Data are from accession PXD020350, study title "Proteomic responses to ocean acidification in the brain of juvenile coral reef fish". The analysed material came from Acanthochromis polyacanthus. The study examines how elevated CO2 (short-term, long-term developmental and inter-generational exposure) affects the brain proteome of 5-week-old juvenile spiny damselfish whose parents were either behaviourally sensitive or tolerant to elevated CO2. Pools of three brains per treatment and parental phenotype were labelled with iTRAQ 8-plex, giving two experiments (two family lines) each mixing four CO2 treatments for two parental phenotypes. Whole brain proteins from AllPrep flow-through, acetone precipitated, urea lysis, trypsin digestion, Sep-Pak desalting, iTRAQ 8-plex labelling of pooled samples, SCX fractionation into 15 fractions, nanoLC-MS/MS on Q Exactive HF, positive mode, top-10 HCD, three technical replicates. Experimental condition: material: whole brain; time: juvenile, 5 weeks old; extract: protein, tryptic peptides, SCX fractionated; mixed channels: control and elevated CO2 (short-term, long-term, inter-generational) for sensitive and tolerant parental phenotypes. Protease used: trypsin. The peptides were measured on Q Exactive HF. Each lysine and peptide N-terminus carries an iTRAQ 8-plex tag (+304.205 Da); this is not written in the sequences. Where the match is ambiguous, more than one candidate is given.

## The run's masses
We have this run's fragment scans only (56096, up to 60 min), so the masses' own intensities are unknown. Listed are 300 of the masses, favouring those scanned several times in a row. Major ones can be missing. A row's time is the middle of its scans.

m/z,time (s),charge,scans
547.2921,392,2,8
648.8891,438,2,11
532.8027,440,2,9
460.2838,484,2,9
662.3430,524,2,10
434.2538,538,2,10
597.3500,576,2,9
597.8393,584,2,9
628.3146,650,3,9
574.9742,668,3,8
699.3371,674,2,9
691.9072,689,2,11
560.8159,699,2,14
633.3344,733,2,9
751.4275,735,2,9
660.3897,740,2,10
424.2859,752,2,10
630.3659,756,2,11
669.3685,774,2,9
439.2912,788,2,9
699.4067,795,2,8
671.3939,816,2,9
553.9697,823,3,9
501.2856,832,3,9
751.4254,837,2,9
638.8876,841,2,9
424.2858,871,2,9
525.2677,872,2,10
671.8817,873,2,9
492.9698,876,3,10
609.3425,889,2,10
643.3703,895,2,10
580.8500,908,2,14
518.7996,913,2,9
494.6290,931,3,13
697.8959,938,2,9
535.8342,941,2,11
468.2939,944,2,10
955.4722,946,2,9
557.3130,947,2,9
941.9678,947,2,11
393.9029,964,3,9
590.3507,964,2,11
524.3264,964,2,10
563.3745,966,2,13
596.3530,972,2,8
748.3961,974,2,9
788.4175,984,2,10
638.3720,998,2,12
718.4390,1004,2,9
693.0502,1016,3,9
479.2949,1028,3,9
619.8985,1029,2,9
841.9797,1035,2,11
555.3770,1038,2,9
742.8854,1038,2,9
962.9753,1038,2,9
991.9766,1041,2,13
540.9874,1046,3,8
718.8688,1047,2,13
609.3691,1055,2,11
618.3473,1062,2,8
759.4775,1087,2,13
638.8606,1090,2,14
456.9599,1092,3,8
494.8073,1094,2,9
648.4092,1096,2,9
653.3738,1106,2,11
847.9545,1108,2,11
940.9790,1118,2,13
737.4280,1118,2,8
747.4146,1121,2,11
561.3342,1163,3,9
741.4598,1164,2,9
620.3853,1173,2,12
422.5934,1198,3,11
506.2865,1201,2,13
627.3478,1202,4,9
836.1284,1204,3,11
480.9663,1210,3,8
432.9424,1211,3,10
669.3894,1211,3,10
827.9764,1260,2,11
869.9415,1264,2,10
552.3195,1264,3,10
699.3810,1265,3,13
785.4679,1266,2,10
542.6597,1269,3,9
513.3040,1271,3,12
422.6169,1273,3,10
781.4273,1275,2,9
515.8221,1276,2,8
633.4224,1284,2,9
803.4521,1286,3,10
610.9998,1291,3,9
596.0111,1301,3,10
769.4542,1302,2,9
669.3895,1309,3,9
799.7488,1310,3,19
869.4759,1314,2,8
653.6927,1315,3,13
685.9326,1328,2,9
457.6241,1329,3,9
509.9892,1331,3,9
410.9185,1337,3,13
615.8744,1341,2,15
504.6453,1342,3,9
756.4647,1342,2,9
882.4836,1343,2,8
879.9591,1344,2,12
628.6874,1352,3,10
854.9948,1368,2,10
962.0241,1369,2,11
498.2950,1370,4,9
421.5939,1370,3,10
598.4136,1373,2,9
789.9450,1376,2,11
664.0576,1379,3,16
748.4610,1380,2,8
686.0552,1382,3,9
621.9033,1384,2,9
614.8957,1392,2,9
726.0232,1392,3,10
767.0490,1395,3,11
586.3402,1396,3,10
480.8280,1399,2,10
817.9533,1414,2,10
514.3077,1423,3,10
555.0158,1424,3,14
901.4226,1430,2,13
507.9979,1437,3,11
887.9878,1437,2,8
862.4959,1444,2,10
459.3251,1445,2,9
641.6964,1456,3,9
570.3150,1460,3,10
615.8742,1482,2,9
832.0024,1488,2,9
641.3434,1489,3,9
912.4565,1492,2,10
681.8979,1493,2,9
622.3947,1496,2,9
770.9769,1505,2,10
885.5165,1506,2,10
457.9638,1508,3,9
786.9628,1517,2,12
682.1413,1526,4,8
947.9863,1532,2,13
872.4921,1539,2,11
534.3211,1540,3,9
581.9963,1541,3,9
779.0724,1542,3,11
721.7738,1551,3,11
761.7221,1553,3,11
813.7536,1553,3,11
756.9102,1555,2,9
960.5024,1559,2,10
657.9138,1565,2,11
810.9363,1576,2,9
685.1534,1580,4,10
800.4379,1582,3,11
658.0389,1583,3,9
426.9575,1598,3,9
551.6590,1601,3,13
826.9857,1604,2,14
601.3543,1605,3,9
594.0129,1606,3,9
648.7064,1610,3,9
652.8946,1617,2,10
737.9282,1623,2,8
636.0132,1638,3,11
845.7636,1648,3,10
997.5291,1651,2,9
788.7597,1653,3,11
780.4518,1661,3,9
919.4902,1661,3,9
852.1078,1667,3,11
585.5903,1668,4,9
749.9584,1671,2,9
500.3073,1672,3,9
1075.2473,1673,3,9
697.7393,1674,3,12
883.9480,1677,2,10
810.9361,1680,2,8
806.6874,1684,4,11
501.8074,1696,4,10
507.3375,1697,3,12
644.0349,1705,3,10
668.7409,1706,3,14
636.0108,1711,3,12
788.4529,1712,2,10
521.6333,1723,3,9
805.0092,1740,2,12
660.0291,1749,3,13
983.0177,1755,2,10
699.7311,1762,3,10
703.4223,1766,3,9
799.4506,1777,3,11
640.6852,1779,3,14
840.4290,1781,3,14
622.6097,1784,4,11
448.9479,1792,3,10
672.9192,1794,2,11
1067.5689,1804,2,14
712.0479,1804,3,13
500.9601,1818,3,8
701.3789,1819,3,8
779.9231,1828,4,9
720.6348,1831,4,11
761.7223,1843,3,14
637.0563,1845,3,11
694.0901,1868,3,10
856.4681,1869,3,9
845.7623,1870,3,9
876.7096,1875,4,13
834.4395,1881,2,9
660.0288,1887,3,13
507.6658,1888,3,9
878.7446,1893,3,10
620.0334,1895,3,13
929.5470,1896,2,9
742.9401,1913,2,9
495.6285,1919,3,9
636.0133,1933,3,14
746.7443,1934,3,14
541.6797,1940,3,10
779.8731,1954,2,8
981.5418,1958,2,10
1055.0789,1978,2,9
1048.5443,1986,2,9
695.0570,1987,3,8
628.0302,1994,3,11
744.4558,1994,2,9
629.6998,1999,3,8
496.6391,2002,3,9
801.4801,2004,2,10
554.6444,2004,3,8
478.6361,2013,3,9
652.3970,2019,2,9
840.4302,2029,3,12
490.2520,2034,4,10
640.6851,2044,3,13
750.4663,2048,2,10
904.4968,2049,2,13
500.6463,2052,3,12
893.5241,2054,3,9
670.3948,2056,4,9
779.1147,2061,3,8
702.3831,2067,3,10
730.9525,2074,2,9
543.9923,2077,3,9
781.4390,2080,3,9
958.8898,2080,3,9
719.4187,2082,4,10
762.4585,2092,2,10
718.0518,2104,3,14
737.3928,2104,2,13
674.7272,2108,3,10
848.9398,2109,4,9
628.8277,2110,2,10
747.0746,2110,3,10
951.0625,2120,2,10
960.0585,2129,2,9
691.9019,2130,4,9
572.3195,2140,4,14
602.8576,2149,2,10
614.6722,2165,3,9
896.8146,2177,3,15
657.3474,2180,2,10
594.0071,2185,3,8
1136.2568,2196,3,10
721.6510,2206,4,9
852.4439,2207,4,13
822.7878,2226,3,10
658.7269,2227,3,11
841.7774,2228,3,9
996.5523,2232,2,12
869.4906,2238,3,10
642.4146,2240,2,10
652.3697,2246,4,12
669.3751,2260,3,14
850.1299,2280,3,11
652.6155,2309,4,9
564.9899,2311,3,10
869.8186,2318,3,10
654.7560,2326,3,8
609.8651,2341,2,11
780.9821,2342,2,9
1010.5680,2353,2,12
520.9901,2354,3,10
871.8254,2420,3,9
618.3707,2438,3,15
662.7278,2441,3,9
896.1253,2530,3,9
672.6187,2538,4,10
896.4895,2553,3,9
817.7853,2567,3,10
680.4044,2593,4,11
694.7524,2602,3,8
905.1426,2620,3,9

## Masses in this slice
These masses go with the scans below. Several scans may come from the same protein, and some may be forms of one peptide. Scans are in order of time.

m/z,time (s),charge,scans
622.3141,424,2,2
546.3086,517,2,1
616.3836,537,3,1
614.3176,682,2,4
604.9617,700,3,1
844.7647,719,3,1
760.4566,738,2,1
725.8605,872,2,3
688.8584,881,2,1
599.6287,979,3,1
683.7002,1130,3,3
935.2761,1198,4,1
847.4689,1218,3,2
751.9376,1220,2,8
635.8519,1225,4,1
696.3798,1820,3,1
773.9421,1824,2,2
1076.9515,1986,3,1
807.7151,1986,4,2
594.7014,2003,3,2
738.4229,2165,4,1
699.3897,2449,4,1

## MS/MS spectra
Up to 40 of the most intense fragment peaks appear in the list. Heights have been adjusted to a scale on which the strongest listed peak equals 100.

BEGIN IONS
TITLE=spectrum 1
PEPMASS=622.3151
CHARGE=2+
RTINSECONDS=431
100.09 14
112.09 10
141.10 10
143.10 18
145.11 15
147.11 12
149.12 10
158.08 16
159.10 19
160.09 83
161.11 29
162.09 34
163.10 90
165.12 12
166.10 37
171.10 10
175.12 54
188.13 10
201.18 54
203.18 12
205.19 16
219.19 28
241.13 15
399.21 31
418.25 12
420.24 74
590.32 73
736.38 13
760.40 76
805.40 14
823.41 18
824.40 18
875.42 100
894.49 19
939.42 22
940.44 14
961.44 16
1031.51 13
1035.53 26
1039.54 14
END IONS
Fragment assignments:
* 175.12 = y(1)
* 824.40 = y(8)
* 420.24 = b(1)
* 736.38 = b(5)
* 823.41 = b(6)
* 760.40 = y(8)-CH4SO
* 805.40 = b(6)-H2O
* 590.32 = precursor-CH4SO++
* 112.09 = imm R-NH3
Putative peptide: DGSTASVM[Oxidation]R
Confidence in the match: confident
Protein: Microtubule-associated protein 6b (A0A3Q1F3E5)

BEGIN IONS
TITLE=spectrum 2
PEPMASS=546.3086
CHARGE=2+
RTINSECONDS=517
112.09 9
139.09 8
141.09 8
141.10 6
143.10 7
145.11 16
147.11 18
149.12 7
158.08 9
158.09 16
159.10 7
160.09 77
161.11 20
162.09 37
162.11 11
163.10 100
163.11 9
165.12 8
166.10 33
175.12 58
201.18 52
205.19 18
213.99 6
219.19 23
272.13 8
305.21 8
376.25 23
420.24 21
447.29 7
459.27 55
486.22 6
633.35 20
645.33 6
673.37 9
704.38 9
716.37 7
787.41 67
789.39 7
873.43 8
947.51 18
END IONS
Fragment assignments:
* 175.12 = y(1)
* 459.27 = y(4)
* 645.33 = y(6)
* 716.37 = y(7)
* 376.25 = b(1)
* 447.29 = b(2)
* 633.35 = b(4)
* 704.38 = b(5)
* 158.09 = y(1)-NH3
* 272.13 = y(2)-NH3
* 112.09 = imm R-NH3
Putative peptide: AAADAVNR
Confidence in the match: confident
Protein: Microtubule-associated protein 6b (A0A3Q1F3E5)

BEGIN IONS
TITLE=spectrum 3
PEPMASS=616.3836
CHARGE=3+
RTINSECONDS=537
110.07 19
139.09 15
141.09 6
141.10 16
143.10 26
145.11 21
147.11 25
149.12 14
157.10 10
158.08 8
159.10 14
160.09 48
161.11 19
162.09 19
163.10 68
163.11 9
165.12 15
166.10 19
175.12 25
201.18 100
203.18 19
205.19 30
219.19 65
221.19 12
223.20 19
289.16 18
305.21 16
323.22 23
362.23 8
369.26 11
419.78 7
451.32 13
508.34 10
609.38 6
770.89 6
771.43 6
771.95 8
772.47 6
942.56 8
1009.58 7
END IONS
Fragment assignments:
* 451.32 = y(1)
* 508.34 = y(2)
* 609.38 = y(3)
* 1009.58 = y(7)
* 369.26 = b(1)++
* 419.78 = b(2)++
* 305.21 = cleaved tag
Putative peptide: KTPTTTTGK
Confidence in the match: probable
Protein: Microtubule-associated protein 6b (A0A3Q1F3E5)

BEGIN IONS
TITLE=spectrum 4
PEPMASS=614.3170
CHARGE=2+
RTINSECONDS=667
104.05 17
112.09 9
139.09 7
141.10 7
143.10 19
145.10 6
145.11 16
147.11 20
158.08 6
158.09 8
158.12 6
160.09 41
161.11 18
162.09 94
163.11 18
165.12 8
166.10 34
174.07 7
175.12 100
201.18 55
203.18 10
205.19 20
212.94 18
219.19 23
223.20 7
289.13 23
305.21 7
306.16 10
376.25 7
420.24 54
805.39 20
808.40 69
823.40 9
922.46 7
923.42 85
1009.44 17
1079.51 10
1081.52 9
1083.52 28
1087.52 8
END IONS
Against scan 1, the neutral mass is about 16.00 Da lighter. Recurring here: that scan's b(1), b(6) and y(1). Moved by the same mass: that scan's y(8) to 808.40.
Fragment assignments:
* 175.12 = y(1)
* 306.16 = y(2)
* 808.40 = y(8)
* 420.24 = b(1)
* 823.40 = b(6)
* 158.09 = y(1)-NH3
* 289.13 = y(2)-NH3
* 805.39 = b(6)-H2O
* 104.05 = imm M
* 112.09 = imm R-NH3
* 305.21 = cleaved tag
Putative peptide: DGSTASVMR
Confidence in the match: confident
Protein: Microtubule-associated protein 6b (A0A3Q1F3E5)

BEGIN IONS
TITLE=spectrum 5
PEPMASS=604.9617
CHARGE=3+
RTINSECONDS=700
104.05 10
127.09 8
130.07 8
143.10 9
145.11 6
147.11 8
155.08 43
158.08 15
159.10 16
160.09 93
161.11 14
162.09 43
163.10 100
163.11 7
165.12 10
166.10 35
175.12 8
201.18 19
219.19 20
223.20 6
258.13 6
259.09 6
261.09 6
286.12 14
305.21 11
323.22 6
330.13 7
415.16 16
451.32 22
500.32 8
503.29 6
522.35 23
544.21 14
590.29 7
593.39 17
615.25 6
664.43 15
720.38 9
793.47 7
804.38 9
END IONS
Fragment assignments:
* 175.12 = y(1)
* 590.29 = y(5)
* 804.38 = y(7)
* 720.38 = b(4)
* 104.05 = imm M
* 305.21 = cleaved tag
Putative peptide: TEGQM[Oxidation]AADVSAEQR
Confidence in the match: probable
Protein: Microtubule-associated protein 6b (A0A3Q1F3E5)

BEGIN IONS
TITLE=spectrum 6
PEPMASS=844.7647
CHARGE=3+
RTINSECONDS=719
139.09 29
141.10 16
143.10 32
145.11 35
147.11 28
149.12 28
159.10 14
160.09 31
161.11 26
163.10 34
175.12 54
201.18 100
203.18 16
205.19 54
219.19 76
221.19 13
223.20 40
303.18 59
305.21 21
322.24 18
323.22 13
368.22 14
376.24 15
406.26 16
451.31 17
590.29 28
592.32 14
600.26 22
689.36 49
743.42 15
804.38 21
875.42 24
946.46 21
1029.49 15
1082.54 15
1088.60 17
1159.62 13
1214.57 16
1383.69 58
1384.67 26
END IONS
Relative to scan 5, this peptide measures about 719.41 Da heavier. The peaks in common include that scan's y(1), y(5) and y(7).
Fragment assignments:
* 175.12 = y(1)
* 303.18 = y(2)
* 590.29 = y(5)
* 689.36 = y(6)
* 804.38 = y(7)
* 875.42 = y(8)
* 946.46 = y(9)
* 406.26 = b(1)
* 592.32 = b(3)
* 1029.49 = y(10)-CH4SO
* 1214.57 = y(12)-CH4SO
* 305.21 = cleaved tag
Putative peptide: TGEKTEGQM[Oxidation]AADVSAEQR
Confidence in the match: confident
Protein: Microtubule-associated protein 6b (A0A3Q1F3E5)

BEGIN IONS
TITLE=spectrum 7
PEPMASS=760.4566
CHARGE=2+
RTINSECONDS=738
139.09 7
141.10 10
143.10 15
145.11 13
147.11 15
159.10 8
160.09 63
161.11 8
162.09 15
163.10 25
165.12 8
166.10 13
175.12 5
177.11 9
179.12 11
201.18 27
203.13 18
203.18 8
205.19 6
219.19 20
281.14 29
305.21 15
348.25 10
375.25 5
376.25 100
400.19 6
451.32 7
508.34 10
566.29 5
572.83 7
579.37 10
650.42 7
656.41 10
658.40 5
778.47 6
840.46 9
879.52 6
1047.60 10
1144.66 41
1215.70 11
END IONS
Fragment assignments:
* 451.32 = y(1)
* 508.34 = y(2)
* 579.37 = y(3)
* 650.42 = y(4)
* 778.47 = y(6)
* 879.52 = y(7)
* 1047.60 = y(9)
* 1144.66 = y(10)
* 572.83 = y(10)++
* 376.25 = b(1)
* 348.25 = a(1)
* 305.21 = cleaved tag
Putative peptide: APPATGAAAGK
Confidence in the match: confident
Protein: Microtubule-associated protein 6b (A0A3Q1F3E5)

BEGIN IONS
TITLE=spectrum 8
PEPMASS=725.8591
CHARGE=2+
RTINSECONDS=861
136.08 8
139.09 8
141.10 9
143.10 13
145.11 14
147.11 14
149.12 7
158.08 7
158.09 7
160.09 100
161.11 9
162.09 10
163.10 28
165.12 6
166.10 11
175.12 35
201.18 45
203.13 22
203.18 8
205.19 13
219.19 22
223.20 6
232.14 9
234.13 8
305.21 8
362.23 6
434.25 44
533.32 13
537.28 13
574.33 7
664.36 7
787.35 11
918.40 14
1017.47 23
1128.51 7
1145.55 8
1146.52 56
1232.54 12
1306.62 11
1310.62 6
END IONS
Fragment assignments:
* 175.12 = y(1)
* 787.35 = y(7)
* 918.40 = y(8)
* 1017.47 = y(9)
* 434.25 = b(1)
* 533.32 = b(2)
* 664.36 = b(3)
* 158.09 = y(1)-NH3
* 136.08 = imm Y
Putative peptide: EVMSTSSSYR
Confidence in the match: probable
Protein: Microtubule-associated protein 6b (A0A3Q1F3E5)

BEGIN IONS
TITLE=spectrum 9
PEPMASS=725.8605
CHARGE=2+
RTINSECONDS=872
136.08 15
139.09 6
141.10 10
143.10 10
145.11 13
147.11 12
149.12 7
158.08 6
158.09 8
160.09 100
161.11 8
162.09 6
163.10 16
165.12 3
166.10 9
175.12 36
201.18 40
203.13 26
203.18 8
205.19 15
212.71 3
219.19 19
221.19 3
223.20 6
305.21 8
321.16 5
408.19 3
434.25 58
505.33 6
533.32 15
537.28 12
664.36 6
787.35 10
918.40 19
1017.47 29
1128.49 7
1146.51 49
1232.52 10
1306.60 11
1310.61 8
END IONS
The same precursor as scan 8 and at about the same time. Shared peaks include scan 8's b(1), b(2), b(3), y(1), y(7), y(8) and y(9).
Fragment assignments:
* 175.12 = y(1)
* 787.35 = y(7)
* 918.40 = y(8)
* 1017.47 = y(9)
* 434.25 = b(1)
* 533.32 = b(2)
* 664.36 = b(3)
* 158.09 = y(1)-NH3
* 321.16 = y(2)-NH3
* 408.19 = y(3)-NH3
* 505.33 = a(2)
* 136.08 = imm Y
* 305.21 = cleaved tag
Putative peptide: EVMSTSSSYR
Confidence in the match: probable
Protein: Microtubule-associated protein 6b (A0A3Q1F3E5)

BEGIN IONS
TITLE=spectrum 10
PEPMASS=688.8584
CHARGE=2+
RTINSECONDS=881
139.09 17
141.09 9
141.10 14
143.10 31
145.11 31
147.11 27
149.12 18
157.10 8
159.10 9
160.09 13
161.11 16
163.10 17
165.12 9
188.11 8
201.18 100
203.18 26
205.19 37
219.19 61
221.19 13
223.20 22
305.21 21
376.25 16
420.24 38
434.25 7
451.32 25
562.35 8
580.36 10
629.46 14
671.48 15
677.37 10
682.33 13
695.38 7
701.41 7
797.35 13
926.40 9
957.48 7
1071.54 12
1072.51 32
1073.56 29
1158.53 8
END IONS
Fragment assignments: -
Putative peptide: none found

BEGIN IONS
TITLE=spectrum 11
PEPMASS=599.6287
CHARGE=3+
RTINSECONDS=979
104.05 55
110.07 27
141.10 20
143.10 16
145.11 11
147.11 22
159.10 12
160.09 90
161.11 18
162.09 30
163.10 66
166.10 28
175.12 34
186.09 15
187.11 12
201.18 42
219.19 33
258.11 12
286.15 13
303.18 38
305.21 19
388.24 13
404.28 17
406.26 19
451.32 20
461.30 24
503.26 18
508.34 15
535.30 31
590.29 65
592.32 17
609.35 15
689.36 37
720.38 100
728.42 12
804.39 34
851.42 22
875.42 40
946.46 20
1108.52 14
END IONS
Against scan 5, this peptide measures about 16.00 Da lighter. The peaks in common include that scan's b(4), y(1), y(5) and y(7).
Fragment assignments:
* 175.12 = y(1)
* 303.18 = y(2)
* 503.26 = y(4)
* 590.29 = y(5)
* 689.36 = y(6)
* 804.39 = y(7)
* 875.42 = y(8)
* 946.46 = y(9)
* 406.26 = b(1)
* 535.30 = b(2)
* 592.32 = b(3)
* 720.38 = b(4)
* 851.42 = b(5)
* 1108.52 = b(8)
* 286.15 = y(2)-NH3
* 186.09 = int(GQ)
* 187.11 = int(VS)
* 258.11 = int(EQ)
* 104.05 = imm M
* 305.21 = cleaved tag
Putative peptide: TEGQMAADVSAEQR
Confidence in the match: confident
Protein: Microtubule-associated protein 6b (A0A3Q1F3E5)

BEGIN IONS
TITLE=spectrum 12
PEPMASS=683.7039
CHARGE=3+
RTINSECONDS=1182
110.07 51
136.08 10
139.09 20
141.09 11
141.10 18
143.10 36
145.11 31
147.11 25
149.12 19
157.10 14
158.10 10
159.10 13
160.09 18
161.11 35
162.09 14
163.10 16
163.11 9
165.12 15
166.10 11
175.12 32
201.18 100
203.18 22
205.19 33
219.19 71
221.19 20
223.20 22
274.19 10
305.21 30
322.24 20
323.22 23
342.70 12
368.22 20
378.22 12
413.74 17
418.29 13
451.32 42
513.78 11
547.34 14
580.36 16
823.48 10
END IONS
Fragment assignments:
* 451.32 = y(1)
* 580.36 = y(2)
* 823.48 = y(5)
* 418.29 = b(1)
* 547.34 = b(2)
* 342.70 = b(3)++
* 378.22 = b(4)++
* 413.74 = b(5)++
* 513.78 = b(7)++
* 110.07 = imm H
* 305.21 = cleaved tag
Putative peptide: LEHAAAEAESGVEK
Confidence in the match: confident
Protein: Microtubule-associated protein 6b (A0A3Q1F3E5)

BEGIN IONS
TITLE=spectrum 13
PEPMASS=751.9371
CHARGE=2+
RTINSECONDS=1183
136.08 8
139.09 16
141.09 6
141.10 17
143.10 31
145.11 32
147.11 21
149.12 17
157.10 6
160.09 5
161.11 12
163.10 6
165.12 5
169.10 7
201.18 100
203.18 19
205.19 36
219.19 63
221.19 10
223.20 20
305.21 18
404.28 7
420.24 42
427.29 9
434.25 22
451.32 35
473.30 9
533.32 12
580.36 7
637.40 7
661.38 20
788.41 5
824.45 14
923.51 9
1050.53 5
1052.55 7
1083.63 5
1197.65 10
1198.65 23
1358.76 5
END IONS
Fragment assignments:
* 451.32 = y(1)
* 580.36 = y(2)
* 1083.63 = y(6)
* 420.24 = b(1)
* 533.32 = b(2)
* 661.38 = b(3)
* 824.45 = b(4)
* 923.51 = b(5)
* 1052.55 = b(6)
* 136.08 = imm Y
* 305.21 = cleaved tag
Putative peptide: DLQYVEK
Confidence in the match: confident
Protein: Olfactomedin 1 (A0A3Q1GXN1)

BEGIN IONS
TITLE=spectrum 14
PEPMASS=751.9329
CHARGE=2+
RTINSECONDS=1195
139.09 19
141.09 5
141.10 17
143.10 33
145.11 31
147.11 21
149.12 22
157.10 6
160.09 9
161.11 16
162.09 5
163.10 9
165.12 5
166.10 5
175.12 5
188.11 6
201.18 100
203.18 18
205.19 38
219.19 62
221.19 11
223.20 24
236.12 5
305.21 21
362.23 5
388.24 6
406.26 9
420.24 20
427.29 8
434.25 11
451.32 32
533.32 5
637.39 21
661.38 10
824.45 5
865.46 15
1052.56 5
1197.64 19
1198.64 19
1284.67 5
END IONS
Same precursor as scan 13 and at about the same time. Recurring here: that scan's b(1), b(2), b(3), b(4), b(6) and y(1).
Fragment assignments:
* 451.32 = y(1)
* 420.24 = b(1)
* 533.32 = b(2)
* 661.38 = b(3)
* 824.45 = b(4)
* 1052.56 = b(6)
* 305.21 = cleaved tag
Putative peptide: DLQYVEK
Confidence in the match: probable
Protein: Olfactomedin 1 (A0A3Q1GXN1)

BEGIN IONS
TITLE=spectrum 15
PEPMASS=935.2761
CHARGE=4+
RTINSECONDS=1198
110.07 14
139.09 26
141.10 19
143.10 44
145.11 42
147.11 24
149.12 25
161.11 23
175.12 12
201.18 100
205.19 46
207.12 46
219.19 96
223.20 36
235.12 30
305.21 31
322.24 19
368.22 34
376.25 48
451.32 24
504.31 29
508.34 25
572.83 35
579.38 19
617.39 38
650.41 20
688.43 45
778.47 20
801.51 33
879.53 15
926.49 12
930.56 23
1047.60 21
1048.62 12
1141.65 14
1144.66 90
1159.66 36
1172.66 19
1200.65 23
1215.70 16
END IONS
Fragment assignments:
* 451.32 = y(1)
* 508.34 = y(2)
* 579.38 = y(3)
* 650.41 = y(4)
* 778.47 = y(6)
* 879.53 = y(7)
* 1047.60 = y(9)
* 1144.66 = y(10)
* 572.83 = y(10)++
* 1215.70 = y(11)
* 1172.66 = y(19)++
* 376.25 = b(1)
* 504.31 = b(3)
* 617.39 = b(4)
* 688.43 = b(5)
* 801.51 = b(6)
* 930.56 = b(7)
* 1159.66 = b(9)
* 1141.65 = b(9)-H2O
* 207.12 = int(PH-CO)
* 235.12 = int(PH)
* 110.07 = imm H
* 305.21 = cleaved tag
Putative peptide: AGAIAIETQPHPGEQEVGKAPPATGAAAGK at M+1
Confidence in the match: confident
Protein: Microtubule-associated protein 6b (A0A3Q1F3E5)

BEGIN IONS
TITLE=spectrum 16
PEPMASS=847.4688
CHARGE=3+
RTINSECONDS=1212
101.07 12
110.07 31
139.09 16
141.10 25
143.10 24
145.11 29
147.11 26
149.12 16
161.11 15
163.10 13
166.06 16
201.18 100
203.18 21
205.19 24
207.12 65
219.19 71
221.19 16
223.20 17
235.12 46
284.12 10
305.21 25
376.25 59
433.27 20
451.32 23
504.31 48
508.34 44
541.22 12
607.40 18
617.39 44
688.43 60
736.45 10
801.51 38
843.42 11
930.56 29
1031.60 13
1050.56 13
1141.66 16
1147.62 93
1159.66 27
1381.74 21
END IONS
Fragment assignments:
* 451.32 = y(1)
* 508.34 = y(2)
* 607.40 = y(3)
* 736.45 = y(4)
* 1050.56 = y(7)
* 1147.62 = y(8)
* 1381.74 = y(10)
* 376.25 = b(1)
* 433.27 = b(2)
* 504.31 = b(3)
* 617.39 = b(4)
* 688.43 = b(5)
* 801.51 = b(6)
* 930.56 = b(7)
* 1031.60 = b(8)
* 1159.66 = b(9)
* 1141.66 = b(9)-H2O
* 207.12 = int(PH-CO)
* 235.12 = int(PH)
* 284.12 = int(PGE)
* 541.22 = int(PGEQE)
* 101.07 = imm Q
* 110.07 = imm H
* 305.21 = cleaved tag
Putative peptide: AGAIAIETQPHPGEQEVGK
Confidence in the match: confident
Protein: Microtubule-associated protein 6b (A0A3Q1F3E5)

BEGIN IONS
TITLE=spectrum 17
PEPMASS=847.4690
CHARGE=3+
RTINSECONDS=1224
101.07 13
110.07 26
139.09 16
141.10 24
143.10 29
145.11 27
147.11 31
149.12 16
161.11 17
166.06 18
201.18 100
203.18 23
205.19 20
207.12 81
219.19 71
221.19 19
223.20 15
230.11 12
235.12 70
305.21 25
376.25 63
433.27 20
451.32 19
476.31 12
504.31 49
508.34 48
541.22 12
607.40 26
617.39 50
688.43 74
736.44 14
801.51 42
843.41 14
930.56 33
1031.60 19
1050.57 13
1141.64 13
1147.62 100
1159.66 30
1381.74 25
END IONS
The same precursor as scan 16 and at about the same time. Shared peaks include scan 16's b(9), y(1), y(2), y(3), y(4), y(7), y(8) and y(10).
Fragment assignments:
* 451.32 = y(1)
* 508.34 = y(2)
* 607.40 = y(3)
* 736.44 = y(4)
* 1050.57 = y(7)
* 1147.62 = y(8)
* 1381.74 = y(10)
* 376.25 = b(1)
* 433.27 = b(2)
* 504.31 = b(3)
* 617.39 = b(4)
* 688.43 = b(5)
* 801.51 = b(6)
* 930.56 = b(7)
* 1031.60 = b(8)
* 1159.66 = b(9)
* 1141.64 = b(9)-H2O
* 476.31 = a(3)
* 207.12 = int(PH-CO)
* 230.11 = int(TQ)
* 235.12 = int(PH)
* 541.22 = int(PGEQE)
* 101.07 = imm Q
* 110.07 = imm H
Putative peptide: AGAIAIETQPHPGEQEVGK
Confidence in the match: confident
Protein: Microtubule-associated protein 6b (A0A3Q1F3E5)

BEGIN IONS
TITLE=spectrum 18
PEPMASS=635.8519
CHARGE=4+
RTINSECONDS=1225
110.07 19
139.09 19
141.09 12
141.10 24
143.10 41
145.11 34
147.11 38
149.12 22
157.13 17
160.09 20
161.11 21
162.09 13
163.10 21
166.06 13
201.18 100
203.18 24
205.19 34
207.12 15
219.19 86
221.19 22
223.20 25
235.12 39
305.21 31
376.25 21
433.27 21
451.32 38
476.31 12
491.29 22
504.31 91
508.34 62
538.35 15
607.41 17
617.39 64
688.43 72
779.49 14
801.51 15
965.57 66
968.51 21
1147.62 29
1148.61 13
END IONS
Same neutral mass as scan 16, at another charge and at about the same time. Recurring here: scan 16's b(3), b(4), b(5), b(6), y(1), y(2), y(3) and y(8).
Fragment assignments:
* 451.32 = y(1)
* 508.34 = y(2)
* 607.41 = y(3)
* 1147.62 = y(8)
* 376.25 = b(1)
* 433.27 = b(2)
* 504.31 = b(3)
* 617.39 = b(4)
* 688.43 = b(5)
* 801.51 = b(6)
* 476.31 = a(3)
* 110.07 = imm H
* 305.21 = cleaved tag
Putative peptide: AGAIAIETQPHPGEQEVGK
Confidence in the match: confident
Protein: Microtubule-associated protein 6b (A0A3Q1F3E5)

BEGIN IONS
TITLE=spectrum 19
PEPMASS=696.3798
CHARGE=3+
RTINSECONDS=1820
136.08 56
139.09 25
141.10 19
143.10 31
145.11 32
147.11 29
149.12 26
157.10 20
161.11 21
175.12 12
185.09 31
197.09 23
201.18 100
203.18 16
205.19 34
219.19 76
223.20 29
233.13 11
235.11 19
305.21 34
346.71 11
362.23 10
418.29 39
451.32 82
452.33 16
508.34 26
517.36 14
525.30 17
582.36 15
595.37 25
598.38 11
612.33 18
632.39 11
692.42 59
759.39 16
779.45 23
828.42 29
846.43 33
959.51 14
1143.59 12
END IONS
Fragment assignments:
* 451.32 = y(1)
* 508.34 = y(2)
* 595.37 = y(3)
* 692.42 = y(4)
* 346.71 = y(4)++
* 779.45 = y(5)
* 362.23 = b(1)
* 525.30 = b(2)
* 612.33 = b(3)
* 759.39 = b(4)
* 846.43 = b(5)
* 959.51 = b(6)
* 828.42 = b(5)-H2O
* 1143.59 = b(8)-H2O
* 136.08 = imm Y
* 305.21 = cleaved tag
Putative peptide: GYSFSLTTFSPSGK
Confidence in the match: confident
Protein: Proteasome subunit alpha type (A0A3Q1G056)

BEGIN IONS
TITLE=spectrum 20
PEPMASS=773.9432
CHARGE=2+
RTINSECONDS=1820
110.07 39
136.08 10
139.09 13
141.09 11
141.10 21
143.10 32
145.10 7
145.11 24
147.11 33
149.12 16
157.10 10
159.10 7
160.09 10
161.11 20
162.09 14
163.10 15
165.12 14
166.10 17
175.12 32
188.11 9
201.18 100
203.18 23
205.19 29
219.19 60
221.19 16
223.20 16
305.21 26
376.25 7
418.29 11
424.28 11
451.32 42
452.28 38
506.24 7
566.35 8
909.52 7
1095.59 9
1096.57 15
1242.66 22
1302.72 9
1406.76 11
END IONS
Fragment assignments:
* 451.32 = y(1)
* 566.35 = y(2)
* 909.52 = y(5)
* 1095.59 = y(6)
* 452.28 = b(1)
* 1096.57 = b(6)
* 424.28 = a(1)
* 305.21 = cleaved tag
Putative peptide: FWTELDK
Confidence in the match: probable
Protein: Microtubule-associated protein 6b (A0A3Q1F3E5)

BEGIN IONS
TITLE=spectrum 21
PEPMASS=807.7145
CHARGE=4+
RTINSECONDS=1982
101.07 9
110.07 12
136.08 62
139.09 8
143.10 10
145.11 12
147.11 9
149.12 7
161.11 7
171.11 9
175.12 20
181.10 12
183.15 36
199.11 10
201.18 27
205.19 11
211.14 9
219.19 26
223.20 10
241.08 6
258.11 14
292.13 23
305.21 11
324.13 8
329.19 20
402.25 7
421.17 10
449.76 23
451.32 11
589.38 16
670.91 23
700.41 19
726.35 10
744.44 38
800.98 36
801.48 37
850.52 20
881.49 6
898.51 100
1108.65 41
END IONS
Fragment assignments:
* 175.12 = y(1)
* 402.25 = y(3)
* 700.41 = y(6)
* 898.51 = y(8)
* 449.76 = y(8)++
* 1108.65 = y(10)
* 589.38 = b(5)++
* 670.91 = b(6)++
* 744.44 = b(7)++
* 800.98 = b(8)++
* 850.52 = b(9)++
* 881.49 = y(8)-NH3
* 171.11 = int(PT-CO)
* 181.10 = int(PT-H2O)
* 183.15 = int(PI-CO)
* 199.11 = int(PT)
* 211.14 = int(PI)
* 258.11 = int(QE)
* 292.13 = int(QY)
* 421.17 = int(YQE)
* 101.07 = imm Q
* 136.08 = imm Y
* 305.21 = cleaved tag
Putative peptide: KLAQQYFLVYQEPIPTGQLVQR
Confidence in the match: probable
Protein: Proteasome subunit alpha type (A0A3Q1G056)

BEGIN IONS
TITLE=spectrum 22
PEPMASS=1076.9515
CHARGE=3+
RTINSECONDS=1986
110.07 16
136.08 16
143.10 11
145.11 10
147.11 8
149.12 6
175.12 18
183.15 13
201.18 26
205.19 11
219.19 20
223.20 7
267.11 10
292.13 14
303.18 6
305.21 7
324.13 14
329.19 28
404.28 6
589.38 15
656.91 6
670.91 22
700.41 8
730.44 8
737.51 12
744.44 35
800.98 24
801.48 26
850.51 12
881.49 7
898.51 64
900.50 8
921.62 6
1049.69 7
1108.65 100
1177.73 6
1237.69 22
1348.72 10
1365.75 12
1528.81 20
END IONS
Fragment assignments:
* 175.12 = y(1)
* 303.18 = y(2)
* 700.41 = y(6)
* 898.51 = y(8)
* 1108.65 = y(10)
* 1237.69 = y(11)
* 1365.75 = y(12)
* 1528.81 = y(13)
* 737.51 = b(1)
* 921.62 = b(3)
* 1049.69 = b(4)
* 1177.73 = b(5)
* 589.38 = b(5)++
* 670.91 = b(6)++
* 744.44 = b(7)++
* 800.98 = b(8)++
* 850.51 = b(9)++
* 881.49 = y(8)-NH3
* 1348.72 = y(12)-NH3
* 292.13 = int(QY)
* 136.08 = imm Y
* 305.21 = cleaved tag
* 801.48 = b(8)++ 13C
Putative peptide: KLAQQYFLVYQEPIPTGQLVQR at M+1
Confidence in the match: confident
Protein: Proteasome subunit alpha type (A0A3Q1G056)

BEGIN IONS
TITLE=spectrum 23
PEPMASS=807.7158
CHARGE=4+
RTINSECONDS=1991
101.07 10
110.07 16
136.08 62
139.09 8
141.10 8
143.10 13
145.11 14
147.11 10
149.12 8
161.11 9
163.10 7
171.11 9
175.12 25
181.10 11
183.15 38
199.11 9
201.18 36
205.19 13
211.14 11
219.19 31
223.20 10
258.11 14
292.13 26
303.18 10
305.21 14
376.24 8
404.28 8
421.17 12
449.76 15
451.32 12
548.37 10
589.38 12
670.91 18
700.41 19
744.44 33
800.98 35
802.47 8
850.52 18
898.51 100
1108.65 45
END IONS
The same precursor as scan 21 and at about the same time. The peaks in common include that scan's b(7)++, b(8)++, b(9)++, y(1), y(6), y(8), y(8)++ and y(10).
Fragment assignments:
* 175.12 = y(1)
* 303.18 = y(2)
* 700.41 = y(6)
* 898.51 = y(8)
* 449.76 = y(8)++
* 1108.65 = y(10)
* 589.38 = b(5)++
* 670.91 = b(6)++
* 744.44 = b(7)++
* 800.98 = b(8)++
* 850.52 = b(9)++
* 171.11 = int(PT-CO)
* 181.10 = int(PT-H2O)
* 183.15 = int(PI-CO)
* 199.11 = int(PT)
* 211.14 = int(PI)
* 258.11 = int(QE)
* 292.13 = int(QY)
* 421.17 = int(YQE)
* 101.07 = imm Q
* 136.08 = imm Y
* 305.21 = cleaved tag
Putative peptide: KLAQQYFLVYQEPIPTGQLVQR
Confidence in the match: probable
Protein: Proteasome subunit alpha type (A0A3Q1G056)

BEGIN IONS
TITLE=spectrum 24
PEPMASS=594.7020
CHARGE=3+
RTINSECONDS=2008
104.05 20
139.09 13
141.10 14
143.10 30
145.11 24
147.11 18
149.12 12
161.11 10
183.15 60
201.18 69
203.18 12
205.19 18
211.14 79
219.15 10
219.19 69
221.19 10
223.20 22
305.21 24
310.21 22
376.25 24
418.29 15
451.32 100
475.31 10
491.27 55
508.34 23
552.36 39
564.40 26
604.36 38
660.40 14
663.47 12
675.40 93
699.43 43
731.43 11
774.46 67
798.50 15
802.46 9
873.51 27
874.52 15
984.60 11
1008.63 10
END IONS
Fragment assignments:
* 451.32 = y(1)
* 552.36 = y(2)
* 699.43 = y(3)
* 798.50 = y(4)
* 1008.63 = y(6)
* 376.25 = b(1)
* 491.27 = b(2)
* 604.36 = b(3)
* 675.40 = b(4)
* 774.46 = b(5)
* 984.60 = b(7)
* 183.15 = int(PL-CO)
* 211.14 = int(PL)
* 310.21 = int(VPL)
* 305.21 = cleaved tag
Putative peptide: ADIAVPLVFTK
Confidence in the match: confident
Protein: Microtubule-associated protein 6b (A0A3Q1F3E5)

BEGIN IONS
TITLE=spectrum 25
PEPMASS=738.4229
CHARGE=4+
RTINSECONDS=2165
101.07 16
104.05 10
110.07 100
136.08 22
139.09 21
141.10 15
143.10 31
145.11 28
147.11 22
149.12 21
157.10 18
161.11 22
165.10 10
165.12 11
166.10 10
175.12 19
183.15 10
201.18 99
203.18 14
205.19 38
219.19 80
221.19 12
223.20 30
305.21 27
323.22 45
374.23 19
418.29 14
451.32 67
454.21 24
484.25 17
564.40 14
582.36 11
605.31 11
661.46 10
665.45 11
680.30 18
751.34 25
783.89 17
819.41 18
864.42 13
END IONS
Fragment assignments:
* 451.32 = y(1)
* 564.40 = y(2)
* 665.45 = y(3)
* 484.25 = b(5)++
* 605.31 = b(7)++
* 783.89 = b(10)++
* 819.41 = b(11)++
* 110.07 = imm H
* 136.08 = imm Y
* 305.21 = cleaved tag
Putative peptide: RYNNDLELEDAIHTAILTLK
Confidence in the match: probable
Protein: Proteasome subunit alpha type (A0A3Q1G056)

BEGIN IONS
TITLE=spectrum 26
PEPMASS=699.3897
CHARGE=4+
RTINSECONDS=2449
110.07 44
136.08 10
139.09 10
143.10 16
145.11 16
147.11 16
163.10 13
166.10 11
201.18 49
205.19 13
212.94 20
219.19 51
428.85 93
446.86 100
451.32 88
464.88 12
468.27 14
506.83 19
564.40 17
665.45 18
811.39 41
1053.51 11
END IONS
Relative to scan 25, the neutral mass is about 156.13 Da lighter. The peaks in common include scan 25's y(1), y(2) and y(3).
Fragment assignments:
* 451.32 = y(1)
* 564.40 = y(2)
* 665.45 = y(3)
* 468.27 = b(1)
* 811.39 = b(4)
* 1053.51 = b(6)
* 110.07 = imm H
* 136.08 = imm Y
Putative peptide: YNNDLELEDAIHTAILTLK
Confidence in the match: probable
Protein: Proteasome subunit alpha type (A0A3Q1G056)

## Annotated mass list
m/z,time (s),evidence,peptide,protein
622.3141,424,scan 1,DGSTASVM[Oxidation]R,Microtubule-associated protein 6b (A0A3Q1F3E5)
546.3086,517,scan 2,AAADAVNR,Microtubule-associated protein 6b (A0A3Q1F3E5)
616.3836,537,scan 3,KTPTTTTGK,Microtubule-associated protein 6b (A0A3Q1F3E5)
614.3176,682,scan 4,DGSTASVMR,Microtubule-associated protein 6b (A0A3Q1F3E5)
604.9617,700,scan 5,TEGQM[Oxidation]AADVSAEQR,Microtubule-associated protein 6b (A0A3Q1F3E5)
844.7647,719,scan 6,TGEKTEGQM[Oxidation]AADVSAEQR,Microtubule-associated protein 6b (A0A3Q1F3E5)
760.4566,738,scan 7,APPATGAAAGK,Microtubule-associated protein 6b (A0A3Q1F3E5)
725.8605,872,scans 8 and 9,EVMSTSSSYR,Microtubule-associated protein 6b (A0A3Q1F3E5)
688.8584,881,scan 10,unlabelled,-
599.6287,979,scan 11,TEGQMAADVSAEQR,Microtubule-associated protein 6b (A0A3Q1F3E5)
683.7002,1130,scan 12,LEHAAAEAESGVEK,Microtubule-associated protein 6b (A0A3Q1F3E5)
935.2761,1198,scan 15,AGAIAIETQPHPGEQEVGKAPPATGAAAGK at M+1,Microtubule-associated protein 6b (A0A3Q1F3E5)
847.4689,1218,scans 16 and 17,AGAIAIETQPHPGEQEVGK,Microtubule-associated protein 6b (A0A3Q1F3E5)
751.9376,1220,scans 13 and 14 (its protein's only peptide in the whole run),DLQYVEK,Olfactomedin 1 (A0A3Q1GXN1) (rests on one peptide)
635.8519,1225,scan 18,AGAIAIETQPHPGEQEVGK,Microtubule-associated protein 6b (A0A3Q1F3E5)
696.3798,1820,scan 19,GYSFSLTTFSPSGK,Proteasome subunit alpha type (A0A3Q1G056)
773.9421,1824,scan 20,FWTELDK,Microtubule-associated protein 6b (A0A3Q1F3E5)
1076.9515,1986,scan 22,KLAQQYFLVYQEPIPTGQLVQR at M+1,Proteasome subunit alpha type (A0A3Q1G056)
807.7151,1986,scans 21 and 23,KLAQQYFLVYQEPIPTGQLVQR,Proteasome subunit alpha type (A0A3Q1G056)
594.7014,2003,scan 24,ADIAVPLVFTK,Microtubule-associated protein 6b (A0A3Q1F3E5)
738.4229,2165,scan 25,RYNNDLELEDAIHTAILTLK,Proteasome subunit alpha type (A0A3Q1G056)
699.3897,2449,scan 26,YNNDLELEDAIHTAILTLK,Proteasome subunit alpha type (A0A3Q1G056)

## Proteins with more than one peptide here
- Scans 1, 2, 3, 4, 5, 6, 7, 8, 9, 11, 12, 15, 16, 17, 18, 20 and 24: 12 peptides of Microtubule-associated protein 6b (A0A3Q1F3E5). These scans cover residues 15-32, 53-91, 156-169, 199-216, 220-227, 231-240 and 323-331 of its 380 residues.
- Scans 19, 21, 22, 23, 25 and 26: 4 peptides of Proteasome subunit alpha type (A0A3Q1G056). These scans cover residues 5-18, 92-113 and 177-196 of its 234 residues.